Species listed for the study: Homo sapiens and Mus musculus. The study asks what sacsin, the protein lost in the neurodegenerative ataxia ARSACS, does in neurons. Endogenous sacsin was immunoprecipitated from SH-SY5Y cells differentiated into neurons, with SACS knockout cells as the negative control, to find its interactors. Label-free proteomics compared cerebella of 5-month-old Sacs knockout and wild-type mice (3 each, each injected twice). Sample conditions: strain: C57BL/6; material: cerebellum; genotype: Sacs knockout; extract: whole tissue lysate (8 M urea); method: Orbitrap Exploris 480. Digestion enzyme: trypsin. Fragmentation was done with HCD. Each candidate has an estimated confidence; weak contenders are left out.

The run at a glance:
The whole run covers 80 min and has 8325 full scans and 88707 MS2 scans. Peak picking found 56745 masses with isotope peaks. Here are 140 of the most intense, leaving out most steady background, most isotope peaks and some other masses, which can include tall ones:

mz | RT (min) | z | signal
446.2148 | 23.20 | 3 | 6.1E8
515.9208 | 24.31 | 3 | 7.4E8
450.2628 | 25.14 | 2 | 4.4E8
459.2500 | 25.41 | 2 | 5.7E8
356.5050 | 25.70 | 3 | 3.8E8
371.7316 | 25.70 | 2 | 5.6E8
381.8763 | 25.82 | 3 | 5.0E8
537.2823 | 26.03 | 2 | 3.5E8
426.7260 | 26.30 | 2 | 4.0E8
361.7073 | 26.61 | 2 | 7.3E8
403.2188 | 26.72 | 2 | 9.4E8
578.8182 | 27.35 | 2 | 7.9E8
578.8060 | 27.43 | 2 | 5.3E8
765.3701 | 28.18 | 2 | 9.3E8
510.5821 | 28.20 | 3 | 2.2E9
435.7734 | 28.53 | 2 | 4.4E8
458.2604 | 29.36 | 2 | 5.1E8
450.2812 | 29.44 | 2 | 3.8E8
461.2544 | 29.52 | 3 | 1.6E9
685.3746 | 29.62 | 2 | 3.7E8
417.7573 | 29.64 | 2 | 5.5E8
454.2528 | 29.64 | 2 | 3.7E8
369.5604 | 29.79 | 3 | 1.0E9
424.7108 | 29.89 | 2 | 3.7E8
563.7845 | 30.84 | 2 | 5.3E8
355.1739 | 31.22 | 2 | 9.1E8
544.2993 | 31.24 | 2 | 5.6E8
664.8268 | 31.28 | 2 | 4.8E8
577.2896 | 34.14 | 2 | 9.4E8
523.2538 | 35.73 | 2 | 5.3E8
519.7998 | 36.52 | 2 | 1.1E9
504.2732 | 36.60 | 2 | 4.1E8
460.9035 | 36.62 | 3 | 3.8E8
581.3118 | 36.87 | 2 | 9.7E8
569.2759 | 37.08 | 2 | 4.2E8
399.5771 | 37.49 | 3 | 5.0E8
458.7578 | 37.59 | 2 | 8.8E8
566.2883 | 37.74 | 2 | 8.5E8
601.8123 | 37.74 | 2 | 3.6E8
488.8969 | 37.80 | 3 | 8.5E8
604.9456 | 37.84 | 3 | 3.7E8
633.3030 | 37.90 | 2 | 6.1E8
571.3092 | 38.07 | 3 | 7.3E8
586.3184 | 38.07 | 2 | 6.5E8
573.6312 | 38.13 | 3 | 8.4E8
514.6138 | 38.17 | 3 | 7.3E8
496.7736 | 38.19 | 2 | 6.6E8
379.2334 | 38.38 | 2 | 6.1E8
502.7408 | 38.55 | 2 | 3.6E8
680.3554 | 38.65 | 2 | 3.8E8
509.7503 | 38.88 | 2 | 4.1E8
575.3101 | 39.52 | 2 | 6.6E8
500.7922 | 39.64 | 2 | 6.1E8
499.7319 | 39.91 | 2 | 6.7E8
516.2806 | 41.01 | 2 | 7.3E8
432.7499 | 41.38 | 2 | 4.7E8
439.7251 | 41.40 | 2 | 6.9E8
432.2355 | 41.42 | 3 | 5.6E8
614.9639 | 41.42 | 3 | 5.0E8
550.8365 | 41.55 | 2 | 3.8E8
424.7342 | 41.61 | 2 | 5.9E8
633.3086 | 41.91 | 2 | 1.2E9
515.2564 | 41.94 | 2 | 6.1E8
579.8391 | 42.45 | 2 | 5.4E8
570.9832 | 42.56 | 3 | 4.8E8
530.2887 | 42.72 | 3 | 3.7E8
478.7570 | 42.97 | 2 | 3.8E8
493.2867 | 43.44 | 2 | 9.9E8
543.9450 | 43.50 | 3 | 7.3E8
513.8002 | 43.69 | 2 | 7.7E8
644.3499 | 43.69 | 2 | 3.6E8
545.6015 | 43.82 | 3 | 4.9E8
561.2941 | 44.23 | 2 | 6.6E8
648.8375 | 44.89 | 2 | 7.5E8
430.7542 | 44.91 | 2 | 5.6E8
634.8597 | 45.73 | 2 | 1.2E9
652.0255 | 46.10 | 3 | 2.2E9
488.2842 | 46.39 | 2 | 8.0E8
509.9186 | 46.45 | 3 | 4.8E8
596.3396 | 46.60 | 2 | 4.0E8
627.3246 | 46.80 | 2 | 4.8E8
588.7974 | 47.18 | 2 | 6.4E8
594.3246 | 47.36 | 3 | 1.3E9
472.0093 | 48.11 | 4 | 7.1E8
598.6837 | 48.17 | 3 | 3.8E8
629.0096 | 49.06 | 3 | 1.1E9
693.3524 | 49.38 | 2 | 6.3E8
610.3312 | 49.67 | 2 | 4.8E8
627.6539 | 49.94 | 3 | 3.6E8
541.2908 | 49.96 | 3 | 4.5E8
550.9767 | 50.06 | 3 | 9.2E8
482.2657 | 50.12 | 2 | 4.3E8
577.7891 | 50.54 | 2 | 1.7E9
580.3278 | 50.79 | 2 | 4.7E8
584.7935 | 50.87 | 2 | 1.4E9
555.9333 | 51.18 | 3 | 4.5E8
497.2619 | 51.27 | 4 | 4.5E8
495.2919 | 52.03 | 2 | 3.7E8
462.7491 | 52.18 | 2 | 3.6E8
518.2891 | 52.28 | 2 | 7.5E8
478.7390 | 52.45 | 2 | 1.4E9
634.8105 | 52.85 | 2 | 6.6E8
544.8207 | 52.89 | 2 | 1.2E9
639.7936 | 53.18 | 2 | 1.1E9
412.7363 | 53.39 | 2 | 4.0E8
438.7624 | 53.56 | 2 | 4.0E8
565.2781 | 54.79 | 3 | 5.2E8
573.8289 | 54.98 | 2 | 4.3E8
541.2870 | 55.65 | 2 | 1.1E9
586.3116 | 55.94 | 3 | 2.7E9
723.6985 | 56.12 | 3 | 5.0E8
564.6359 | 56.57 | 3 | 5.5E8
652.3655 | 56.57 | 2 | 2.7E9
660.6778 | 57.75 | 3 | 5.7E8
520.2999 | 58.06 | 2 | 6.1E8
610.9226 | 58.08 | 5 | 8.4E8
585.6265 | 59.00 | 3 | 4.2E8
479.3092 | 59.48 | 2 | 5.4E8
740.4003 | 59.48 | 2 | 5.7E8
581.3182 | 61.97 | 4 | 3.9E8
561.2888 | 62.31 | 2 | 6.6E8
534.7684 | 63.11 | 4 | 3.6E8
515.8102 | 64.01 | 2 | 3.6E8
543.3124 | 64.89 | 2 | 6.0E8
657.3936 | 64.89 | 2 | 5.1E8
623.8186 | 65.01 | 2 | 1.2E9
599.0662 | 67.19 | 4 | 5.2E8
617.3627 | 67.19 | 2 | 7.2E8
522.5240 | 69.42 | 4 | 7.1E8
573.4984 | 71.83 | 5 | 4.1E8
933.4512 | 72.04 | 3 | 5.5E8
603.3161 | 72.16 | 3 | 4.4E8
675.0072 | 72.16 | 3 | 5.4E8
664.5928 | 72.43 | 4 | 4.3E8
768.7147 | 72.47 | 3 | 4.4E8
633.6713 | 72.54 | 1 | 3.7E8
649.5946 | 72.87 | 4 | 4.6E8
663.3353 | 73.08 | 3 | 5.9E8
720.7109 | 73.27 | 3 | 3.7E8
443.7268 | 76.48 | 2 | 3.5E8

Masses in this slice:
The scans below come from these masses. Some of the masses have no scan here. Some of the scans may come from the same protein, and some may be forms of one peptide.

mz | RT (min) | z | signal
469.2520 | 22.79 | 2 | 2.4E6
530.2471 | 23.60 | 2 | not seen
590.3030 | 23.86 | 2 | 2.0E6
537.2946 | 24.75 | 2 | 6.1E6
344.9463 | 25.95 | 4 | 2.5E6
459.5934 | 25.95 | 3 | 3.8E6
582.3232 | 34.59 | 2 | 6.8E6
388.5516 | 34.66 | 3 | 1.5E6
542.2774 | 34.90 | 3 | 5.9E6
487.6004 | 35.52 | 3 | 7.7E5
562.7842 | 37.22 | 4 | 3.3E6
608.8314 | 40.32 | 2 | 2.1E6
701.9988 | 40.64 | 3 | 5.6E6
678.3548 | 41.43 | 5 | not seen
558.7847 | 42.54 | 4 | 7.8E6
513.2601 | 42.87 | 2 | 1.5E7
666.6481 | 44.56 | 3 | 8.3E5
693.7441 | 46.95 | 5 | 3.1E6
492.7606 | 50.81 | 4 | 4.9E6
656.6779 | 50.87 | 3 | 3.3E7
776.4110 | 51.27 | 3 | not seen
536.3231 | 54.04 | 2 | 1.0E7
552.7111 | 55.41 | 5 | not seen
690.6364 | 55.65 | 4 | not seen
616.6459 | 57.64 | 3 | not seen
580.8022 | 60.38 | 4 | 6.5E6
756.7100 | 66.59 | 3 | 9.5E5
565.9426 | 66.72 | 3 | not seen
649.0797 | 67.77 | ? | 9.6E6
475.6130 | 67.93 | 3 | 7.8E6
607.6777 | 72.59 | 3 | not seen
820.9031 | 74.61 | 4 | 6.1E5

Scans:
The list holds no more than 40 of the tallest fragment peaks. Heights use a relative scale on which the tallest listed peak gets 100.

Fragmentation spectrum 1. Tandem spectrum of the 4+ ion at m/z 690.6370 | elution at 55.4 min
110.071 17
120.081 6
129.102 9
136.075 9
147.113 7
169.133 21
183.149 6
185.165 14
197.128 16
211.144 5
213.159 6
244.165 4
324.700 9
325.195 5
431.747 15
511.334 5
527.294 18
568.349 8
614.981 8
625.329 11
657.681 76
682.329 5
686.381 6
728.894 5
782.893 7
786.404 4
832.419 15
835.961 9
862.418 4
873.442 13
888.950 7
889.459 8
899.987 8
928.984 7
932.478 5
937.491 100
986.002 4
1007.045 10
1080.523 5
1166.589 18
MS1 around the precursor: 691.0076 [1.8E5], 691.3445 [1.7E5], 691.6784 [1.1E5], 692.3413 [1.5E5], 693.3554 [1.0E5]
Annotation: 728.894: y14^2+; 835.961: y16^2+ +TL; 899.987: y17^2+ +Q; 1007.045: y19^2+ +DV; 511.334: b5; 324.700: b6^2+ +H; 431.747: b8^2+ +VD; 686.381: precursor-NH3^4+; 110.071: H immonium
Best hit: RAVLAHVDVQTLSSQLAVTVGPGERR
Reliability: fairly confident
Could also be: none
Protein: Immunoglobulin superfamily member 8 (Igsf8, Q8R366)

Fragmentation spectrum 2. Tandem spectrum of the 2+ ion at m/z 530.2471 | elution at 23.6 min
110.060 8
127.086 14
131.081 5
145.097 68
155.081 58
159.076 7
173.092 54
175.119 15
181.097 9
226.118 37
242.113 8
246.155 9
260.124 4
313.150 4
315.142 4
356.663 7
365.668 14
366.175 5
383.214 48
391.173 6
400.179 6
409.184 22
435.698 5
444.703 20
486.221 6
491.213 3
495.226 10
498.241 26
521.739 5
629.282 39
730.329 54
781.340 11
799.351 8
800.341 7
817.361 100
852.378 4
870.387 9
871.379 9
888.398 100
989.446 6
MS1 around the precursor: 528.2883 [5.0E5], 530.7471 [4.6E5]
Annotation: none
Best hit: unidentified

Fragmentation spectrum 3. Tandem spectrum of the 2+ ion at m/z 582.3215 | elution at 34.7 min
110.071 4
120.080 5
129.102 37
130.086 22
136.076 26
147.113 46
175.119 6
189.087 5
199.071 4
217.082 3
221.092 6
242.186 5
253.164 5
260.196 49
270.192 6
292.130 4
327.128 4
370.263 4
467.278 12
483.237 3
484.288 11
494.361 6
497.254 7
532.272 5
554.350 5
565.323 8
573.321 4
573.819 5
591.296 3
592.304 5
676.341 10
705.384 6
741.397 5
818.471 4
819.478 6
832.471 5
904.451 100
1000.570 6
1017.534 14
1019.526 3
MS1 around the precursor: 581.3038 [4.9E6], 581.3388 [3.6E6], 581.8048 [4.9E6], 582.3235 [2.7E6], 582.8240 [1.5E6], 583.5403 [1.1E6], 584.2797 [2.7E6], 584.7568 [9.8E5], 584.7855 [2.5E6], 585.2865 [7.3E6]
Annotation: 147.113: y1 +K; 260.196: y2 +L; 1000.570: y9; 221.092: b2 +YG; 292.130: b3 +A; 676.341: b6 +IRD; 904.451: b8 +ID; 1017.534: b9 +L; 129.102: y1-H2O; 130.086: y1-NH3; 242.186: y2-H2O; 573.321: precursor-H2O^2+; 270.192: int(IR); 136.076: Y immonium; 573.819: precursor-H2O^2+ M+1
Best hit: YGAIRDIDLK
Reliability: confident
Could also be: none
Protein: Serine/arginine-rich splicing factor 1 (Srsf1, Q6PDM2)

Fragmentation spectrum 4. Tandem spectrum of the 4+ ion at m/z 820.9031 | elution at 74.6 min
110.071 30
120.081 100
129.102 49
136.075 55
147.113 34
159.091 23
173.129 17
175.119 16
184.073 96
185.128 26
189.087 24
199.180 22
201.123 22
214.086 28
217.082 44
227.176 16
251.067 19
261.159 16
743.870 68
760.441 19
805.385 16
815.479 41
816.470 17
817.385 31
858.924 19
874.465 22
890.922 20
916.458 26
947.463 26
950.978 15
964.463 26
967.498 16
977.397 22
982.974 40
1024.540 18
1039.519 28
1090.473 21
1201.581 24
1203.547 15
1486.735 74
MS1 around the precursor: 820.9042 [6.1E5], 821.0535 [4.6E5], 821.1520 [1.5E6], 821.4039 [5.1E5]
Annotation: 147.113: y1 +K; 760.441: y6; 1201.581: y9 +YYD; 1486.735: y12 +PST; 743.870: y12^2+; 817.385: y13^2+ +M[+15.9949]; 890.922: y14^2+ +F; 947.463: y15^2+ +L; 982.974: y16^2+ +A; 1039.519: y17^2+ +L; 217.082: b2 +SE; 977.397: b9; 1090.473: b10 +L; 1203.547: b11 +I; 129.102: y1-H2O; 858.924: y14-CH4SO^2+; 950.978: y16-CH4SO^2+; 189.087: a2; 173.129: int(LS-CO); 185.128: int(LA); 199.180: int(LI-CO); 201.123: int(LS); 227.176: int(LI); 261.159: int(LF); 120.081: F immonium; 136.075: Y immonium; 159.091: W immonium
Best hit: SELSGNMEELILALFM[+15.9949]PSTYYDAWSLRK
Reliability: fairly confident
Could also be: none
Protein: Annexin A7 (Anxa7, Q07076)

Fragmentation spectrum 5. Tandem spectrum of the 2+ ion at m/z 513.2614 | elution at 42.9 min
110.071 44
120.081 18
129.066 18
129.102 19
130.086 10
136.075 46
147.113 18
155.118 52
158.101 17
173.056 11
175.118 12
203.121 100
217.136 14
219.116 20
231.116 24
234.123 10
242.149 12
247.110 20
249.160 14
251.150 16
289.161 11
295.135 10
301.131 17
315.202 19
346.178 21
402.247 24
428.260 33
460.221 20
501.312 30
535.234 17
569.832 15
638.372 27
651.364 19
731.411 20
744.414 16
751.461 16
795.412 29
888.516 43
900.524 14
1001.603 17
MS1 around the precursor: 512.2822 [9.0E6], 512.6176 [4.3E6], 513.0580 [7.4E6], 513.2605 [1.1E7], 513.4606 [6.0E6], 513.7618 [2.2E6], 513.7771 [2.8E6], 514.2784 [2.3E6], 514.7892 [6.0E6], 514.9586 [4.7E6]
Annotation: 147.113: y1 +K; 795.412: y7; 231.116: b2 +MV; 129.102: y1-H2O; 130.086: y1-NH3; 731.411: y7-CH4SO; 203.121: a2
Best hit: MVGTVIM[+15.9949]MK
Reliability: tentative
Could also be: MVGTVIMM[+15.9949]K [tentative]
Protein: Visinin-like protein 1 (Vsnl1, P62761)

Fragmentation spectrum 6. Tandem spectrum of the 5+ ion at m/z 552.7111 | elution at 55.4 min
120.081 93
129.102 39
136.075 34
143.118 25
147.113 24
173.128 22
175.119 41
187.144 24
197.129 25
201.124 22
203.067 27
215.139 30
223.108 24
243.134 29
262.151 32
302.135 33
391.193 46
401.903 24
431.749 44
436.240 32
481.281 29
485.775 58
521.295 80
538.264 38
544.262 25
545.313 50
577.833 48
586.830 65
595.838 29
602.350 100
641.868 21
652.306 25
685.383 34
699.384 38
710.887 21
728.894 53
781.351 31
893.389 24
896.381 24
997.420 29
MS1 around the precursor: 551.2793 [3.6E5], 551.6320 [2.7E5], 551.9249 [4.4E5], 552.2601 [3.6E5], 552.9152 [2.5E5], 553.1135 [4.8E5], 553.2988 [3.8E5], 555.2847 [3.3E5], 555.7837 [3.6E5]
Annotation: 175.119: y1 +R; 436.240: y8^2+; 485.775: y9^2+ +V; 521.295: y10^2+ +A; 577.833: y11^2+ +L; 641.868: y12^2+ +Q; 685.383: y13^2+ +S; 728.894: y14^2+ +S; 431.749: b8^2+; 481.281: b9^2+ +V; 545.313: b10^2+ +Q; 595.838: b11^2+ +T; 586.830: b11-H2O^2+
Best hit: RAVLAHVDVQTLSSQLAVTVGPGERR
Reliability: fairly confident
Could also be: none
Protein: Immunoglobulin superfamily member 8 (Igsf8, Q8R366)

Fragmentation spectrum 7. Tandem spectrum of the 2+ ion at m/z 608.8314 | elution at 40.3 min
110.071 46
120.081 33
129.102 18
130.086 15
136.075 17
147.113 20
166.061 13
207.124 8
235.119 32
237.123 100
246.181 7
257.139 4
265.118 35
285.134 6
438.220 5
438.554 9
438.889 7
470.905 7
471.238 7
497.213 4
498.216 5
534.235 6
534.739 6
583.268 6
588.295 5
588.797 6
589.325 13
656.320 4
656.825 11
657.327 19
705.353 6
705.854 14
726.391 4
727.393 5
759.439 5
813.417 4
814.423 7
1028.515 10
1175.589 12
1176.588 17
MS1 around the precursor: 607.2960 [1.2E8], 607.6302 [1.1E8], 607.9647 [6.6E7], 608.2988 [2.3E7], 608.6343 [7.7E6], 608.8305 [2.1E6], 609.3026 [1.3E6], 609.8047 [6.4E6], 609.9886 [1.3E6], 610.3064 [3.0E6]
Annotation: 147.113: y1 +K; 129.102: y1-H2O; 130.086: y1-NH3; 110.071: H immonium; 136.075: Y immonium
Best hit: EAELHLTYLK
Reliability: tentative
Could also be: none
Protein: RING finger protein 214 (Rnf214, Q8BFU3), if the peptide is right

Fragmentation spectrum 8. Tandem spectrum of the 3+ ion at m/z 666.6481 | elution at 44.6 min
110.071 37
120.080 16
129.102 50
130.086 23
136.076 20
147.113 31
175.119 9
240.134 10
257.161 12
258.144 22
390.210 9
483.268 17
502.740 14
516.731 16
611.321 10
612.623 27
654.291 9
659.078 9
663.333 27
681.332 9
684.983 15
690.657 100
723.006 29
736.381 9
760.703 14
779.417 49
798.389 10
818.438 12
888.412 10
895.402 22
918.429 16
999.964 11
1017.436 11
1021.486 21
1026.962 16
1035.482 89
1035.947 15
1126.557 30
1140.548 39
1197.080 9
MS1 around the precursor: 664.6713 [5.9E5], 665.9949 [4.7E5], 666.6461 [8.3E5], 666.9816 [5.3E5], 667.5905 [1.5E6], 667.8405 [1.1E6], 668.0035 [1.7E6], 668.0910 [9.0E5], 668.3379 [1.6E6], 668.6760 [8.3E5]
Annotation: 175.119: y1 +R; 483.268: y5; 611.321: y7 +GA; 779.417: y9 +PA; 390.210: y9^2+; 895.402: y18^2+; 888.412: b8; 1017.436: b9 +E; 240.134: int(APA); 110.071: H immonium; 136.076: Y immonium
Best hit: HAAYSVGW[+15.9949]EMAPAGAPGPGR
Reliability: doubtful
Could also be: H[+15.9949]AAYSVGWEMAPAGAPGPGR [doubtful]
Protein: Immunoglobulin superfamily member 8 (Igsf8, Q8R366), if the peptide is right

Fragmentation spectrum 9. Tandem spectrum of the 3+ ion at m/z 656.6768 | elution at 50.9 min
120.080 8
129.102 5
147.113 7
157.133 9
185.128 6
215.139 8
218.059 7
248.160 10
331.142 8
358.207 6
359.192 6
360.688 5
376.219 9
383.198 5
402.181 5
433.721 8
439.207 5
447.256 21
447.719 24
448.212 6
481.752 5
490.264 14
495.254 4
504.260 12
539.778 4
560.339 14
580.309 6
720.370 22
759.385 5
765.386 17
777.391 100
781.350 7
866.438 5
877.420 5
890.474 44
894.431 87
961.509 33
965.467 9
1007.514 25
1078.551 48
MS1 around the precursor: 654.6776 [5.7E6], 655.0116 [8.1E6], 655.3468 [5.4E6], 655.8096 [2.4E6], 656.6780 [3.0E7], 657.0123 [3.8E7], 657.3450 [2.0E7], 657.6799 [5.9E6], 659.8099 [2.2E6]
Annotation: 147.113: y1 +K; 248.160: y2 +T; 376.219: y3 +Q; 447.256: y4 +A; 560.339: y5 +L; 720.370: y6 +C[+57.0215]; 360.688: y6^2+; 777.391: y7 +G; 890.474: y8 +L; 961.509: y9 +A; 759.385: y14^2+; 215.139: b2 +LT; 580.309: b5 +VHE; 765.386: b7 +GQ; 383.198: b7^2+; 894.431: b8 +E; 447.719: b8^2+; 1007.514: b9 +L; 504.260: b9^2+; 1078.551: b10 +A; 539.778: b10^2+; 129.102: y1-H2O; 358.207: y3-H2O; 359.192: y3-NH3; 439.207: b8-NH3^2+; 495.254: b9-H2O^2+; 866.438: a8; 157.133: int(LA-CO); 185.128: int(LA); 218.059: int(GC[+57.0215]); 331.142: int(LGC[+57.0215]); 402.181: int(ALGC[+57.0215])
Best hit: LTVHEGQELALGC[+57.0215]LAQTK
Reliability: confident
Could also be: none
Protein: Immunoglobulin superfamily member 8 (Igsf8, Q8R366)

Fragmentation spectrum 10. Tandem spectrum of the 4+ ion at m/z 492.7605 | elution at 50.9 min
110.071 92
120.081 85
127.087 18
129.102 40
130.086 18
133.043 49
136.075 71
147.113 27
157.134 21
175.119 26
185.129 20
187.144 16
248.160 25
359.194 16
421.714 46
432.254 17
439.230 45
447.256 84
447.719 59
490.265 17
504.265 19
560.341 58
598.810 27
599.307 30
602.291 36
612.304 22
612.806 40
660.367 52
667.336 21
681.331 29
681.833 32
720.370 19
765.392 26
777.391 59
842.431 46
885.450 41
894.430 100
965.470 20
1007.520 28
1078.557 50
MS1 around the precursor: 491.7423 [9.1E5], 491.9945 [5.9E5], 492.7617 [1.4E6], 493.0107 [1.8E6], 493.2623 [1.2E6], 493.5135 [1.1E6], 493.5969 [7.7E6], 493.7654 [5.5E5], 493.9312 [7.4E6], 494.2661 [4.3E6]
Same neutral mass as scan 9, at another charge and at about the same time. Recurring here: that scan's b9^2+, b10, y1, y2, y4, y5, y6 and y7.
Annotation: 147.113: y1 +K; 248.160: y2 +T; 447.256: y4 +AQ; 560.341: y5 +L; 720.370: y6 +C[+57.0215]; 777.391: y7 +G; 439.230: y16^4+; 765.392: b7; 894.430: b8 +E; 447.719: b8^2+; 1007.520: b9 +L; 504.265: b9^2+; 1078.557: b10 +A; 129.102: y1-H2O; 130.086: y1-NH3; 359.194: y3-NH3; 187.144: a2; 157.134: int(LA-CO); 185.129: int(LA); 110.071: H immonium; 133.043: C(cam) immonium
Best hit: LTVHEGQELALGC[+57.0215]LAQTK
Reliability: confident
Could also be: none
Protein: Immunoglobulin superfamily member 8 (Igsf8, Q8R366)

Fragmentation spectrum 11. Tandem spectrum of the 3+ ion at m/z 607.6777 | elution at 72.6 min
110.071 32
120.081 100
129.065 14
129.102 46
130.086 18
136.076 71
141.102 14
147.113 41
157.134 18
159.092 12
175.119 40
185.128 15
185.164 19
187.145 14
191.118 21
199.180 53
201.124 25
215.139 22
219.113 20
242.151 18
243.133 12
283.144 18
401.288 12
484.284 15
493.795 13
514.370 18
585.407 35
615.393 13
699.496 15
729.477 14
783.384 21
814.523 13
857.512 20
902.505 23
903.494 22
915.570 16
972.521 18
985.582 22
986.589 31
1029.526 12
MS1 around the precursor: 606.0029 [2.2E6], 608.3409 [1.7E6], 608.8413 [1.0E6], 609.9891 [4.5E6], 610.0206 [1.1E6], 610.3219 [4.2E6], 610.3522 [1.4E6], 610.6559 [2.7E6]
Annotation: 147.113: y1 +K; 215.139: b2 +IT; 972.521: b8; 129.102: y1-H2O; 130.086: y1-NH3; 187.145: a2; 136.076: Y immonium
Best hit: ITRVEMLEIIEAIYK
Reliability: tentative
Could also be: none
Protein: Visinin-like protein 1 (Vsnl1, P62761), if the peptide is right

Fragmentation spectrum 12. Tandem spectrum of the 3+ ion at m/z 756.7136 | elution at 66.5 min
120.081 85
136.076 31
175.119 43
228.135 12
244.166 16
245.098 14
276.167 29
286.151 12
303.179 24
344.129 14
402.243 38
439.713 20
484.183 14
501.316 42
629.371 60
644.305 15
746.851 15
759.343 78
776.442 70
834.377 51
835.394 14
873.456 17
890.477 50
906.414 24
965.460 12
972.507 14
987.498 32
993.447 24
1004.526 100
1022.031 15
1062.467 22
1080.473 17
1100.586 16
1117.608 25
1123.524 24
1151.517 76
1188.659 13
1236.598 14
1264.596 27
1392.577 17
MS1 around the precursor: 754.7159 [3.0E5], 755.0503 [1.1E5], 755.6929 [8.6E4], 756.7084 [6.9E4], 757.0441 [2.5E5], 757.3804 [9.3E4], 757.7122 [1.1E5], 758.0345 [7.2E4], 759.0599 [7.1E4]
Annotation: 175.119: y1 +R; 303.179: y2 +Q; 402.243: y3 +V; 501.316: y4 +V; 629.371: y5 +Q; 776.442: y6 +F; 890.477: y7 +N; 1004.526: y8 +N; 1117.608: y9 +L; 1188.659: y10 +A; 286.151: b2 +ER; 759.343: b6; 906.414: b7 +F; 993.447: b8 +S; 1080.473: b9 +S; 1151.517: b10 +A; 1264.596: b11 +L; 746.851: b13^2+ +NN; 873.456: y7-NH3; 987.498: y8-NH3; 1100.586: y9-NH3; 1062.467: b9-H2O; 1123.524: a10; 1236.598: a11; 228.135: int(LN); 120.081: F immonium
Best hit: ERLMNDFSSALNNFQVVQR
Reliability: confident
Could also be: none
Protein: Syntaxin-12 (Stx12, Q9ER00)

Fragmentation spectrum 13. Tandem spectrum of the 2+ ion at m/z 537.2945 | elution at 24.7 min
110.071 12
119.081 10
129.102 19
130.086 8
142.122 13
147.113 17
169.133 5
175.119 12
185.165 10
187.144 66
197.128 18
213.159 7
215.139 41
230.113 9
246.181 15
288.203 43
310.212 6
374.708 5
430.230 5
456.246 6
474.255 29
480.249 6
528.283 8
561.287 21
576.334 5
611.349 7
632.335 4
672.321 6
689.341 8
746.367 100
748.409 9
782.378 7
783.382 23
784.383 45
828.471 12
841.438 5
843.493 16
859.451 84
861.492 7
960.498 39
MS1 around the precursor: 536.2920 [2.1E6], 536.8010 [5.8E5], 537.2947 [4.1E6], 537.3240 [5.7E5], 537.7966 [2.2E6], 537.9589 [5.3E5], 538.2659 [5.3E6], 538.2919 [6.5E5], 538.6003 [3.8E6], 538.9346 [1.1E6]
Annotation: 147.113: y1 +K; 474.255: y4 +PTE; 561.287: y5 +S; 689.341: y6 +Q; 746.367: y7 +G; 859.451: y8 +I; 430.230: y8^2+; 960.498: y9 +T; 215.139: b2 +IT; 129.102: y1-H2O; 130.086: y1-NH3; 456.246: y4-H2O; 672.321: y6-NH3; 841.438: y8-H2O; 197.128: b2-H2O; 310.212: b3-H2O; 187.144: a2
Best hit: ITIGQSPTEK
Reliability: confident
Could also be: none
Protein: C-1-tetrahydrofolate synthase, cytoplasmic (Mthfd1, Q922D8)

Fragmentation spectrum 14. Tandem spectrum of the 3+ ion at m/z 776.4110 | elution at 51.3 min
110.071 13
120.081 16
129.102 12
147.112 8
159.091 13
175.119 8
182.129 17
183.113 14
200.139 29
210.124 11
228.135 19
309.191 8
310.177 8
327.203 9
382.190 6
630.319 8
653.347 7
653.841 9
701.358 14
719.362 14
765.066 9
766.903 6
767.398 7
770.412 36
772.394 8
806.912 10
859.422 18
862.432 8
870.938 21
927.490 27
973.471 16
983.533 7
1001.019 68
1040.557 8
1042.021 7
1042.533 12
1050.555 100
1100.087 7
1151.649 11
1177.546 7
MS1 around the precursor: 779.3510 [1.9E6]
Annotation: 175.119: y1 +R; 630.319: y5; 701.358: y6 +A; 772.394: y7 +A; 859.422: y8 +S; 973.471: y9 +N; 806.912: y14^2+; 870.938: y15^2+ +Q; 927.490: y16^2+ +L; 1001.019: y17^2+ +F; 1050.555: y18^2+ +V; 1100.087: y19^2+ +V; 228.135: b2 +QV; 327.203: b3 +V; 862.432: y15-NH3^2+; 210.124: b2-H2O; 309.191: b3-H2O; 310.177: b3-NH3; 1151.649: b10-NH3; 200.139: a2; 770.412: precursor-H2O^3+; 120.081: F immonium; 159.091: W immonium
Best hit: QVVFLQRPVTWNSAAQTPER
Reliability: confident
Could also be: none
Protein: Raftlin-2 (Rftn2, Q8CHX7)

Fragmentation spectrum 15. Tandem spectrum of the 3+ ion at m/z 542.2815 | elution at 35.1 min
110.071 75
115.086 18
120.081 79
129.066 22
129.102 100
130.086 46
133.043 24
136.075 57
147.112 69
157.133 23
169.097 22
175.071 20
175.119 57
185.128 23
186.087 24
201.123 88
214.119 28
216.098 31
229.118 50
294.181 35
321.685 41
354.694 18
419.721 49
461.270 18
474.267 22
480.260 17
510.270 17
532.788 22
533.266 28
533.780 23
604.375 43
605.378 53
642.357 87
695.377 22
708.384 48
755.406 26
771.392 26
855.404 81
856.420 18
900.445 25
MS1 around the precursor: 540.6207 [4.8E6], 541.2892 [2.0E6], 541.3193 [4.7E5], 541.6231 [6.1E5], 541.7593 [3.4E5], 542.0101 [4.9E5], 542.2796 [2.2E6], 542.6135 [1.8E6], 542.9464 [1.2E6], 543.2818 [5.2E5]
Annotation: 147.112: y1 +K; 474.267: y5; 642.357: y7 +PA; 321.685: y7^2+; 771.392: y8 +E; 900.445: y9 +E; 129.066: b2 +GA; 186.087: b3 +G; 129.102: y1-H2O; 130.086: y1-NH3; 533.780: y11-H2O^2+; 214.119: int(AAA)
Best hit: GAGAAAAAALEEPAAAGQK
Reliability: fairly confident
Could also be: none
Protein: Diacylglycerol kinase iota (Dgki, D3YWQ0)

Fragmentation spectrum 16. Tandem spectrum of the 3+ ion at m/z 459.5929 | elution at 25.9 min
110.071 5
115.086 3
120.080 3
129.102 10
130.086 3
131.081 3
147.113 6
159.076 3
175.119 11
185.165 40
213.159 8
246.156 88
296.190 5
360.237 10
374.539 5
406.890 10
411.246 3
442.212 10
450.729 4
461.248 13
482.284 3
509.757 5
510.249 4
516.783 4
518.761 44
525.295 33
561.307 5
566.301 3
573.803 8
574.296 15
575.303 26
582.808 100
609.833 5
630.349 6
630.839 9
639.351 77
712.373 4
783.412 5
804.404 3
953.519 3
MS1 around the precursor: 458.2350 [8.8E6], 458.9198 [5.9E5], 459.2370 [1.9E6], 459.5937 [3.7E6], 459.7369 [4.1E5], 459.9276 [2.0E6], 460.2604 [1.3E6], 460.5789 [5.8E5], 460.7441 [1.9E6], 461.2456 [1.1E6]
Annotation: 147.113: y1 +K; 360.237: y5^2+; 525.295: y8^2+ +TND; 582.808: y9^2+ +D; 639.351: y10^2+ +L; 213.159: b2 +VL; 129.102: y1-H2O; 130.086: y1-NH3; 516.783: y8-NH3^2+; 573.803: y9-H2O^2+; 574.296: y9-NH3^2+; 630.349: y10-H2O^2+; 630.839: y10-NH3^2+; 185.165: a2; 120.080: F immonium
Best hit: VLDTNDRFLRK
Reliability: confident
Could also be: none
Protein: C-1-tetrahydrofolate synthase, cytoplasmic (Mthfd1, Q922D8) (or a close relative)

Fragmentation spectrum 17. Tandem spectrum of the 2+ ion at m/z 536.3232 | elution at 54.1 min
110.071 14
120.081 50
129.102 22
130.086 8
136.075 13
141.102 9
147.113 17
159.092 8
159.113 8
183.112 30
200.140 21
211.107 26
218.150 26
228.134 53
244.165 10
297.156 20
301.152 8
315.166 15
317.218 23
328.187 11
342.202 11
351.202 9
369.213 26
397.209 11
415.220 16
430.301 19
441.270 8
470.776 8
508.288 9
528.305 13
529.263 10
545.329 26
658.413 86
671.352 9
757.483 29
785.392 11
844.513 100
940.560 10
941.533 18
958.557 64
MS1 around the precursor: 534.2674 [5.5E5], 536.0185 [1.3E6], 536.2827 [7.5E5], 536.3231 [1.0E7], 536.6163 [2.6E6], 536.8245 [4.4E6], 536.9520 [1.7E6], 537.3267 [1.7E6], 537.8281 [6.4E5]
Annotation: 147.113: y1 +K; 218.150: y2 +A; 317.218: y3 +V; 430.301: y4 +I; 545.329: y5 +D; 658.413: y6 +L; 757.483: y7 +V; 844.513: y8 +S; 958.557: y9 +N; 228.134: b2 +IN; 315.166: b3 +S; 129.102: y1-H2O; 130.086: y1-NH3; 528.305: y5-NH3; 941.533: y9-NH3; 470.776: y9-H2O^2+; 211.107: b2-NH3; 297.156: b3-H2O; 397.209: b4-NH3; 200.140: a2; 301.152: int(NSV); 328.187: int(VLD); 342.202: int(LDI); 415.220: int(SVLD); 441.270: int(VLDI)
Best hit: INSVLDIVAK
Reliability: confident
Could also be: none
Protein: Raftlin-2 (Rftn2, Q8CHX7)

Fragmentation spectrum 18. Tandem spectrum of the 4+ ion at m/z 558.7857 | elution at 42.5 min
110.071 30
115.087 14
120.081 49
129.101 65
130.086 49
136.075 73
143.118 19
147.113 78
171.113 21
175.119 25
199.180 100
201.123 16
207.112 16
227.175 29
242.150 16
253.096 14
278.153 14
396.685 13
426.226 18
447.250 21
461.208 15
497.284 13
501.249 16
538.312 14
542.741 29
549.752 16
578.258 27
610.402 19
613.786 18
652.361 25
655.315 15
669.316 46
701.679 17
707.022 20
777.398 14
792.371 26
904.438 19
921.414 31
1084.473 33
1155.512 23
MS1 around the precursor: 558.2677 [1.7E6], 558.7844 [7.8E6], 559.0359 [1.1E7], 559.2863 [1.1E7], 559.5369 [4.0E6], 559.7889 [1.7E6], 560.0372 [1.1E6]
Annotation: 147.113: y1 +K; 278.153: y2 +M; 655.315: y5 +FET; 792.371: y6 +H; 396.685: y6^2+; 921.414: y7 +E; 461.208: y7^2+; 1084.473: y8 +Y; 542.741: y8^2+; 1155.512: y9 +A; 578.258: y9^2+; 669.316: y17^3+; 707.022: y18^3+ +L; 227.175: b2 +IL; 610.402: b5 +LRN; 129.101: y1-H2O; 130.086: y1-NH3; 199.180: a2; 110.071: H immonium; 120.081: F immonium; 136.075: Y immonium
Best hit: ILLRNPGNQAAYEHFETMK
Reliability: confident
Could also be: none
Protein: Vinculin (Vcl, Q64727)

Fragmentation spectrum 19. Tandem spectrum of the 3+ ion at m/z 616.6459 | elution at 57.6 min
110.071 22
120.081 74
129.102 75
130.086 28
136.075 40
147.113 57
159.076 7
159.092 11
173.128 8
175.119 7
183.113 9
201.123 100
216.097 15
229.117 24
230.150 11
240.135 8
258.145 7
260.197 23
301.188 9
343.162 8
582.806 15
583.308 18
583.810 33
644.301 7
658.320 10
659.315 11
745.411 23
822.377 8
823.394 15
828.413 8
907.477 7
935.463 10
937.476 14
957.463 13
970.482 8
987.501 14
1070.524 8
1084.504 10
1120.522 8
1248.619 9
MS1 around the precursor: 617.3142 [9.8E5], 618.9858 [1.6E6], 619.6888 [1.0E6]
Annotation: 147.113: y1 +K; 260.197: y2 +L; 745.411: y6; 987.501: y8 +NQ; 1248.619: y10 +FN; 229.117: b2 +DL; 343.162: b3 +N; 129.102: y1-H2O; 130.086: y1-NH3; 970.482: y8-NH3; 201.123: a2; 159.076: int(TG); 216.097: int(NT); 240.135: int(TGV-H2O); 258.145: int(TGV); 120.081: F immonium
Best hit: DLNTGVFNNQENEILK
Reliability: fairly confident
Could also be: none
Protein: Potassium/sodium hyperpolarization-activated cyclic nucleotide-gated channel 1 (Hcn1, O88704)

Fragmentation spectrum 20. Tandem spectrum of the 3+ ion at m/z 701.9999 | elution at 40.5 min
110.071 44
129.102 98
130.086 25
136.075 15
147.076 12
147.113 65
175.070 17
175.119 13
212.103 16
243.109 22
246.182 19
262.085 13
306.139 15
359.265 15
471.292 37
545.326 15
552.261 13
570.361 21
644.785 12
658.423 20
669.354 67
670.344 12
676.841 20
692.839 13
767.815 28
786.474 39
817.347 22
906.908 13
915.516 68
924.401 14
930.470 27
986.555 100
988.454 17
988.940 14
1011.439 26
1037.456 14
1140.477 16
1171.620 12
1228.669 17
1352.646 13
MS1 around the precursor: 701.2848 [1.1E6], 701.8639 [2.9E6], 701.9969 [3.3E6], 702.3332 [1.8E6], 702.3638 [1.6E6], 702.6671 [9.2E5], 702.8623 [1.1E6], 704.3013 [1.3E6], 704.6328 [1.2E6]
Annotation: 147.113: y1 +K; 471.292: y4 +PNI; 570.361: y5 +V; 930.470: y8 +NMD; 1352.646: y12; 676.841: y12^2+; 906.908: y16^2+; 988.454: y17^2+ +Y; 1037.456: b9; 644.785: b11^2+ +HN; 767.815: b13^2+ +MD; 817.347: b14^2+ +V; 129.102: y1-H2O; 130.086: y1-NH3; 110.071: H immonium; 136.075: Y immonium
Best hit: KYEDICPSTHNMDVPNIK
Reliability: confident
Could also be: none
Protein: Eukaryotic translation initiation factor 5A-1 (Eif5a, P63242) (or a close relative)

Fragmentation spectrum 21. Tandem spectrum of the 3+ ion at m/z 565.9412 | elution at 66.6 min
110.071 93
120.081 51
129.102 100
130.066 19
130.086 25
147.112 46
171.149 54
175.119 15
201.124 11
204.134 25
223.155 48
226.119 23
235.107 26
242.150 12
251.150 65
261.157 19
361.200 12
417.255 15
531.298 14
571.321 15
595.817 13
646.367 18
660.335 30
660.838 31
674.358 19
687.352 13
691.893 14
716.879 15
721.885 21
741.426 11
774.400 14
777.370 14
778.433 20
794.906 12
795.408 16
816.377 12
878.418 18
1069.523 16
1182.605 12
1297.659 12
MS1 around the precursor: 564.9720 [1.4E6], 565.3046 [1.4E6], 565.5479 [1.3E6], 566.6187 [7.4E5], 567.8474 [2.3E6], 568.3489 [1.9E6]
Annotation: 175.119: y1 +R; 674.358: y6; 777.370: y7 +C; 878.418: y8 +T; 660.335: y12^2+; 235.107: a2; 120.081: F immonium; 660.838: y12^2+ M+1
Best hit: DFNSIIQTCSGNIQR
Reliability: leaning
Could also be: IHSVGNLHEC[+57.0215]GKC[+57.0215]GK [doubtful]
Protein: Syntaxin-12 (Stx12, Q9ER00), if the peptide is right

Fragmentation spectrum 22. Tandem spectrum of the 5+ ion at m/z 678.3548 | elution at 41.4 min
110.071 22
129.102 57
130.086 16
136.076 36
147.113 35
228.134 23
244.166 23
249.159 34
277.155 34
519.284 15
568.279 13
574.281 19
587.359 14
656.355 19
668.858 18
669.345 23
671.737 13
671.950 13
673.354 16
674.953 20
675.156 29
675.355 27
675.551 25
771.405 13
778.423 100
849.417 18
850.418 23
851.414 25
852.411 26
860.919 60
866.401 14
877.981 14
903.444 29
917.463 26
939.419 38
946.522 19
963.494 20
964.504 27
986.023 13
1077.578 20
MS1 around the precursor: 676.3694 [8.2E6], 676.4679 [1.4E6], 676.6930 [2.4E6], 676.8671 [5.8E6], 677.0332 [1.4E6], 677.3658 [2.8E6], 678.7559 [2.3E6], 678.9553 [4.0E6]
Annotation: 147.113: y1 +K; 244.166: y2 +P; 129.102: y1-H2O; 130.086: y1-NH3; 674.953: precursor-NH3^5+; 110.071: H immonium; 675.156: precursor-NH3^5+ M+1; 675.355: precursor-NH3^5+ M+2; 675.551: precursor-NH3^5+ M+3
Best hit: PVKLGSLEVGHGQHGGVLAC[+57.0215]GRAVQGAGWHAGPK
Reliability: doubtful
Could also be: KGQLVLFHADGQTEQRGINLWEM[+15.9949]AEFLLK [doubtful]

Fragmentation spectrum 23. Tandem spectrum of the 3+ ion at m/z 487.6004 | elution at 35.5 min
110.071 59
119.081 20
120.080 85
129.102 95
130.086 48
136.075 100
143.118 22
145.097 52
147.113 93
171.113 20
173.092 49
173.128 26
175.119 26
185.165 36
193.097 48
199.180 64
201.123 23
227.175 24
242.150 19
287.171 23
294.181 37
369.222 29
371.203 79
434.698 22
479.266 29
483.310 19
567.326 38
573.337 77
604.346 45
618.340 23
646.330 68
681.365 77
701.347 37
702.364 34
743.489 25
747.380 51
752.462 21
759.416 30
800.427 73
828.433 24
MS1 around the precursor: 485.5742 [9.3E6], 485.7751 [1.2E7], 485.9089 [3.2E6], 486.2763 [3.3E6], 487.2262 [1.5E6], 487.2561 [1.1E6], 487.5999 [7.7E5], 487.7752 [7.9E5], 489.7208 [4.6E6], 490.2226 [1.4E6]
Annotation: 175.119: y1 +R; 573.337: y5; 287.171: y5^2+; 702.364: y6 +E; 646.330: b6; 759.416: b7 +I; 371.203: b7-H2O^2+; 618.340: a6
Best hit: MRTGSLIEPTISR
Reliability: fairly confident
Could also be: none
Protein: Liprin-alpha-2 (Ppfia2, Q8BSS9)

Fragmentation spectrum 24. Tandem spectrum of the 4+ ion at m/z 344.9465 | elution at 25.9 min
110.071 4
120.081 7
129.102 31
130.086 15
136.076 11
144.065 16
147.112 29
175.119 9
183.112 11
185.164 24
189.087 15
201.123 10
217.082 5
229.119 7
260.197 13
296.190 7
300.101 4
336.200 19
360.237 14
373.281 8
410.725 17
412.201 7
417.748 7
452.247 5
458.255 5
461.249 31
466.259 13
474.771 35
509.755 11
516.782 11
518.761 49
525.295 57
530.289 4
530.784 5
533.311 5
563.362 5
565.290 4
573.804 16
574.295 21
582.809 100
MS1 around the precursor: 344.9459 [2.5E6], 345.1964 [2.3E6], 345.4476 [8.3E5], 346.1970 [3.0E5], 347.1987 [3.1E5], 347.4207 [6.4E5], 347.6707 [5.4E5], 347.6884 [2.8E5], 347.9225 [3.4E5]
Same neutral mass as scan 16, in a different charge state and at about the same time. Shared peaks include scan 16's y1, y5^2+, y8^2+ and y9^2+.
Annotation: 147.112: y1 +K; 563.362: y4 +FLR; 360.237: y5^2+ +R; 417.748: y6^2+ +D; 474.771: y7^2+ +N; 525.295: y8^2+ +T; 582.809: y9^2+ +D; 129.102: y1-H2O; 130.086: y1-NH3; 466.259: y7-NH3^2+; 516.782: y8-NH3^2+; 573.804: y9-H2O^2+; 574.295: y9-NH3^2+; 185.164: a2; 189.087: int(DT-CO); 201.123: int(LD-CO); 217.082: int(DT); 229.119: int(LD); 120.081: F immonium
Best hit: VLDTNDRFLRK
Reliability: confident
Could also be: none
Protein: C-1-tetrahydrofolate synthase, cytoplasmic (Mthfd1, Q922D8) (or a close relative)

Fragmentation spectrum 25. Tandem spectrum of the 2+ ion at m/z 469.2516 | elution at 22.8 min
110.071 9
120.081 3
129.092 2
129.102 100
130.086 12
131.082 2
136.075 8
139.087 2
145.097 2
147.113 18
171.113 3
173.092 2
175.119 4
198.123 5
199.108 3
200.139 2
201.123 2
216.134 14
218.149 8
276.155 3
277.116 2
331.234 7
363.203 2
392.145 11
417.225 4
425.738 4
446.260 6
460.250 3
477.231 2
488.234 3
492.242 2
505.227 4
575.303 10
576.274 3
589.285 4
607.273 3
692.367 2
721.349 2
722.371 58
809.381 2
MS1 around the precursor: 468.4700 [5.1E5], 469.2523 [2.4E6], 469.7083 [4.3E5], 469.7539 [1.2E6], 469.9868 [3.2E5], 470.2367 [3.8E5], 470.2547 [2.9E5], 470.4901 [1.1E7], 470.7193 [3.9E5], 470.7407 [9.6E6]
Annotation: 147.113: y1 +K; 218.149: y2 +A; 331.234: y3 +L; 446.260: y4 +D; 575.303: y5 +E; 722.371: y6 +F; 425.738: y7^2+ +K; 216.134: b2 +SK; 363.203: b3 +F; 492.242: b4 +E; 607.273: b5 +D; 129.102: y1-H2O; 130.086: y1-NH3; 200.139: y2-H2O; 201.123: y2-NH3; 417.225: y7-NH3^2+; 198.123: b2-H2O; 199.108: b2-NH3; 460.250: precursor-H2O^2+; 277.116: int(FE); 392.145: int(FED); 505.227: int(FEDL); 120.081: F immonium
Best hit: SKFEDLAK
Reliability: confident
Could also be: none
Protein: High mobility group protein B2 (Hmgb2, P30681)

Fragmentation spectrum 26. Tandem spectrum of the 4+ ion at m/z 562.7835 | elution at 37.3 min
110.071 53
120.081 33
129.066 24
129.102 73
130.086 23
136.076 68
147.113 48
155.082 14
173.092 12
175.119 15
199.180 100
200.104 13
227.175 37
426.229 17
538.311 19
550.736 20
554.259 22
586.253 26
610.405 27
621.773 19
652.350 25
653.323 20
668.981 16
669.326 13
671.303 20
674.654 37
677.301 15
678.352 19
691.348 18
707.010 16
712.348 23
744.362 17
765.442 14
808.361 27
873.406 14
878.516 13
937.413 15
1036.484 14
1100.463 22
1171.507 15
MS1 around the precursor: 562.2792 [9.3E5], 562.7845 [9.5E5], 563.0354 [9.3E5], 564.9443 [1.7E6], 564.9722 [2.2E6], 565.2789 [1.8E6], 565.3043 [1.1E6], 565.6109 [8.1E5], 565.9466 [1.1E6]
Relative to scan 18, this peptide measures about 15.99 Da heavier. The peaks in common include that scan's b2, b5 and y1. Moved by the same mass, divided by the ion's charge: that scan's y5 to 671.303, y6 to 808.361, y7 to 937.413, y8 to 1100.463, y8^2+ to 550.736.
Annotation: 147.113: y1 +K; 671.303: y5; 808.361: y6 +H; 937.413: y7 +E; 1100.463: y8 +Y; 550.736: y8^2+; 1171.507: y9 +A; 586.253: y9^2+; 621.773: y10^2+ +A; 674.654: y17^3+; 712.348: y18^3+ +L; 227.175: b2 +IL; 610.405: b5 +LRN; 878.516: b8 +PGN; 129.102: y1-H2O; 130.086: y1-NH3; 744.362: y6-CH4SO; 873.406: y7-CH4SO; 554.259: y9-CH4SO^2+; 199.180: a2; 155.082: int(PG); 200.104: int(QA); 110.071: H immonium; 120.081: F immonium; 136.076: Y immonium
Best hit: ILLRNPGNQAAYEHFETM[+15.9949]K
Reliability: confident
Could also be: none
Protein: Vinculin (Vcl, Q64727)

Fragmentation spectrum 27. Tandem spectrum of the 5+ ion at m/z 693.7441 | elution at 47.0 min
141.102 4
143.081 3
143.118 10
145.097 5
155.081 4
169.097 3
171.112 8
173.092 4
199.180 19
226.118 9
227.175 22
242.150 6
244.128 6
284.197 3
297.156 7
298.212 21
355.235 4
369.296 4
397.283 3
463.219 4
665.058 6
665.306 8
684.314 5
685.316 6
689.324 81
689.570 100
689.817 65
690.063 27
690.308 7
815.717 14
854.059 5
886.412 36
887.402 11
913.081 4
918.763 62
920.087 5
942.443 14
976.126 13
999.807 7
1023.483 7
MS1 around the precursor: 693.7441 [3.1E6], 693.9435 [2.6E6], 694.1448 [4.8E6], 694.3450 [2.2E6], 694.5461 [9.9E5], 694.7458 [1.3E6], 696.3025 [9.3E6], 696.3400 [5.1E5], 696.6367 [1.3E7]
Annotation: 463.219: y12^3+; 815.717: y21^3+; 854.059: y22^3+ +D; 886.412: y23^3+ +P; 918.763: y24^3+ +P; 942.443: y25^3+ +A; 976.126: y26^3+ +T; 999.807: y27^3+ +A; 1023.483: y28^3+ +A; 227.175: b2 +LL; 298.212: b3 +A; 397.283: b4 +V; 199.180: a2; 226.118: int(AAT-H2O); 242.150: int(AVA); 244.128: int(AAT); 284.197: int(LAV); 355.235: int(LAVA)
Best hit: LLAVAATAPPDAPNREEVFDERAANFENHSGR
Reliability: fairly confident
Could also be: none
Protein: Vinculin (Vcl, Q64727)

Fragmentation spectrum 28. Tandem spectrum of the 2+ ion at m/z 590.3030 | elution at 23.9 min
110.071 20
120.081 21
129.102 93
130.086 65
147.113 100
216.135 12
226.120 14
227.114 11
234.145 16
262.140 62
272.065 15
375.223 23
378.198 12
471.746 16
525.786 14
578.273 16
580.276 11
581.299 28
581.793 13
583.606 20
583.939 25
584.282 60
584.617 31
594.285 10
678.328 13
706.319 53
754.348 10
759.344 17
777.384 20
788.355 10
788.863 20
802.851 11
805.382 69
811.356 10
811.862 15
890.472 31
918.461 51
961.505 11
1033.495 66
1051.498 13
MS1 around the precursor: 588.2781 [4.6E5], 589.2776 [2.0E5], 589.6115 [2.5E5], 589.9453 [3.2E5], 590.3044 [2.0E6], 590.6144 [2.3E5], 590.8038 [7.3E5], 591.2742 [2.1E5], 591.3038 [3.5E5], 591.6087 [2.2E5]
Annotation: 147.113: y1 +K; 262.140: y2 +D; 375.223: y3 +L; 525.786: y8^2+; 706.319: b5; 805.382: b6 +V; 918.461: b7 +L; 1033.495: b8 +D; 129.102: y1-H2O; 130.086: y1-NH3; 788.355: b6-NH3; 777.384: a6; 890.472: a7; 581.299: precursor-H2O^2+; 581.793: precursor-NH3^2+
Best hit: ERYQEVLDK
Reliability: confident
Could also be: none
Protein: RING finger protein 214 (Rnf214, Q8BFU3)

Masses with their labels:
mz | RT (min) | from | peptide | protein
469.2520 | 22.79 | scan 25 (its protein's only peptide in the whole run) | SKFEDLAK | Hmgb2 (rests on one peptide)
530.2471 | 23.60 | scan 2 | not assigned | -
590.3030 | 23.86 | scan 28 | ERYQEVLDK | Rnf214
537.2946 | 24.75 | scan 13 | ITIGQSPTEK | Mthfd1
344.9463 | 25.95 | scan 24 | VLDTNDRFLRK | Mthfd1 (or a close relative)
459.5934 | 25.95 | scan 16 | VLDTNDRFLRK | Mthfd1 (or a close relative)
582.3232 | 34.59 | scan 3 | YGAIRDIDLK | Srsf1
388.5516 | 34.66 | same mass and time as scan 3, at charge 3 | YGAIRDIDLK | Srsf1
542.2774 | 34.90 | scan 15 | GAGAAAAAALEEPAAAGQK | Dgki
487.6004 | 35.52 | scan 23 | MRTGSLIEPTISR | Ppfia2
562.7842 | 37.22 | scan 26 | ILLRNPGNQAAYEHFETM[+15.9949]K | Vcl
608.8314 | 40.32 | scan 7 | EAELHLTYLK (uncertain) | Rnf214, if the peptide is right
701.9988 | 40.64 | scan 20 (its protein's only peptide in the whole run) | KYEDICPSTHNMDVPNIK | Eif5a (or a close relative) (rests on one peptide)
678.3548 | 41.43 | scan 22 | PVKLGSLEVGHGQHGGVLAC[+57.0215]GRAVQGAGWHAGPK (only a guess) | -
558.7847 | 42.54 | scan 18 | ILLRNPGNQAAYEHFETMK | Vcl
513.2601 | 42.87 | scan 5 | MVGTVIM[+15.9949]MK (site uncertain) | Vsnl1
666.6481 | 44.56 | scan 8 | HAAYSVGW[+15.9949]EMAPAGAPGPGR (only a guess) | Igsf8, if the peptide is right
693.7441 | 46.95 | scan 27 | LLAVAATAPPDAPNREEVFDERAANFENHSGR | Vcl
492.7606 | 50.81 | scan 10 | LTVHEGQELALGC[+57.0215]LAQTK | Igsf8
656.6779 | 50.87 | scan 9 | LTVHEGQELALGC[+57.0215]LAQTK | Igsf8
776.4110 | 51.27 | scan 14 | QVVFLQRPVTWNSAAQTPER | Rftn2
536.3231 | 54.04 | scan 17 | INSVLDIVAK | Rftn2
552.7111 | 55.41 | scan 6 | RAVLAHVDVQTLSSQLAVTVGPGERR | Igsf8
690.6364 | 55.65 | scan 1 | RAVLAHVDVQTLSSQLAVTVGPGERR | Igsf8
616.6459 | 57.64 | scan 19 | DLNTGVFNNQENEILK | Hcn1
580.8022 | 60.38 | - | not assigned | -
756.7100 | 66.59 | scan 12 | ERLMNDFSSALNNFQVVQR | Stx12
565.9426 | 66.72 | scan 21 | DFNSIIQTCSGNIQR (uncertain) | Stx12, if the peptide is right
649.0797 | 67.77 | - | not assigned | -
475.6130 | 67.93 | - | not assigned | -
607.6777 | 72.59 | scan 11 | ITRVEMLEIIEAIYK (uncertain) | Vsnl1, if the peptide is right
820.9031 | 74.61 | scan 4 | SELSGNMEELILALFM[+15.9949]PSTYYDAWSLRK | Anxa7

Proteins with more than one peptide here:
- Scans 1, 6, 9 and 10: 2 peptides of Immunoglobulin superfamily member 8 (Igsf8, Q8R366). These scans cover residues 172-189 and 288-313 of its 611 residues. Scan 8 may belong here too.
- Scans 13, 16 and 24: 2 peptides of C-1-tetrahydrofolate synthase, cytoplasmic (Mthfd1, Q922D8). These scans cover residues 533-553 of its 935 residues. 1 of the peptides could also come from a close relative.
- Scans 14 and 17: 2 peptides of Raftlin-2 (Rftn2, Q8CHX7). These scans cover residues 56-65 and 392-411 of its 500 residues.
- Scans 18, 26 and 27: 2 peptides of Vinculin (Vcl, Q64727). These scans cover residues 608-639 and 681-699 of its 1066 residues.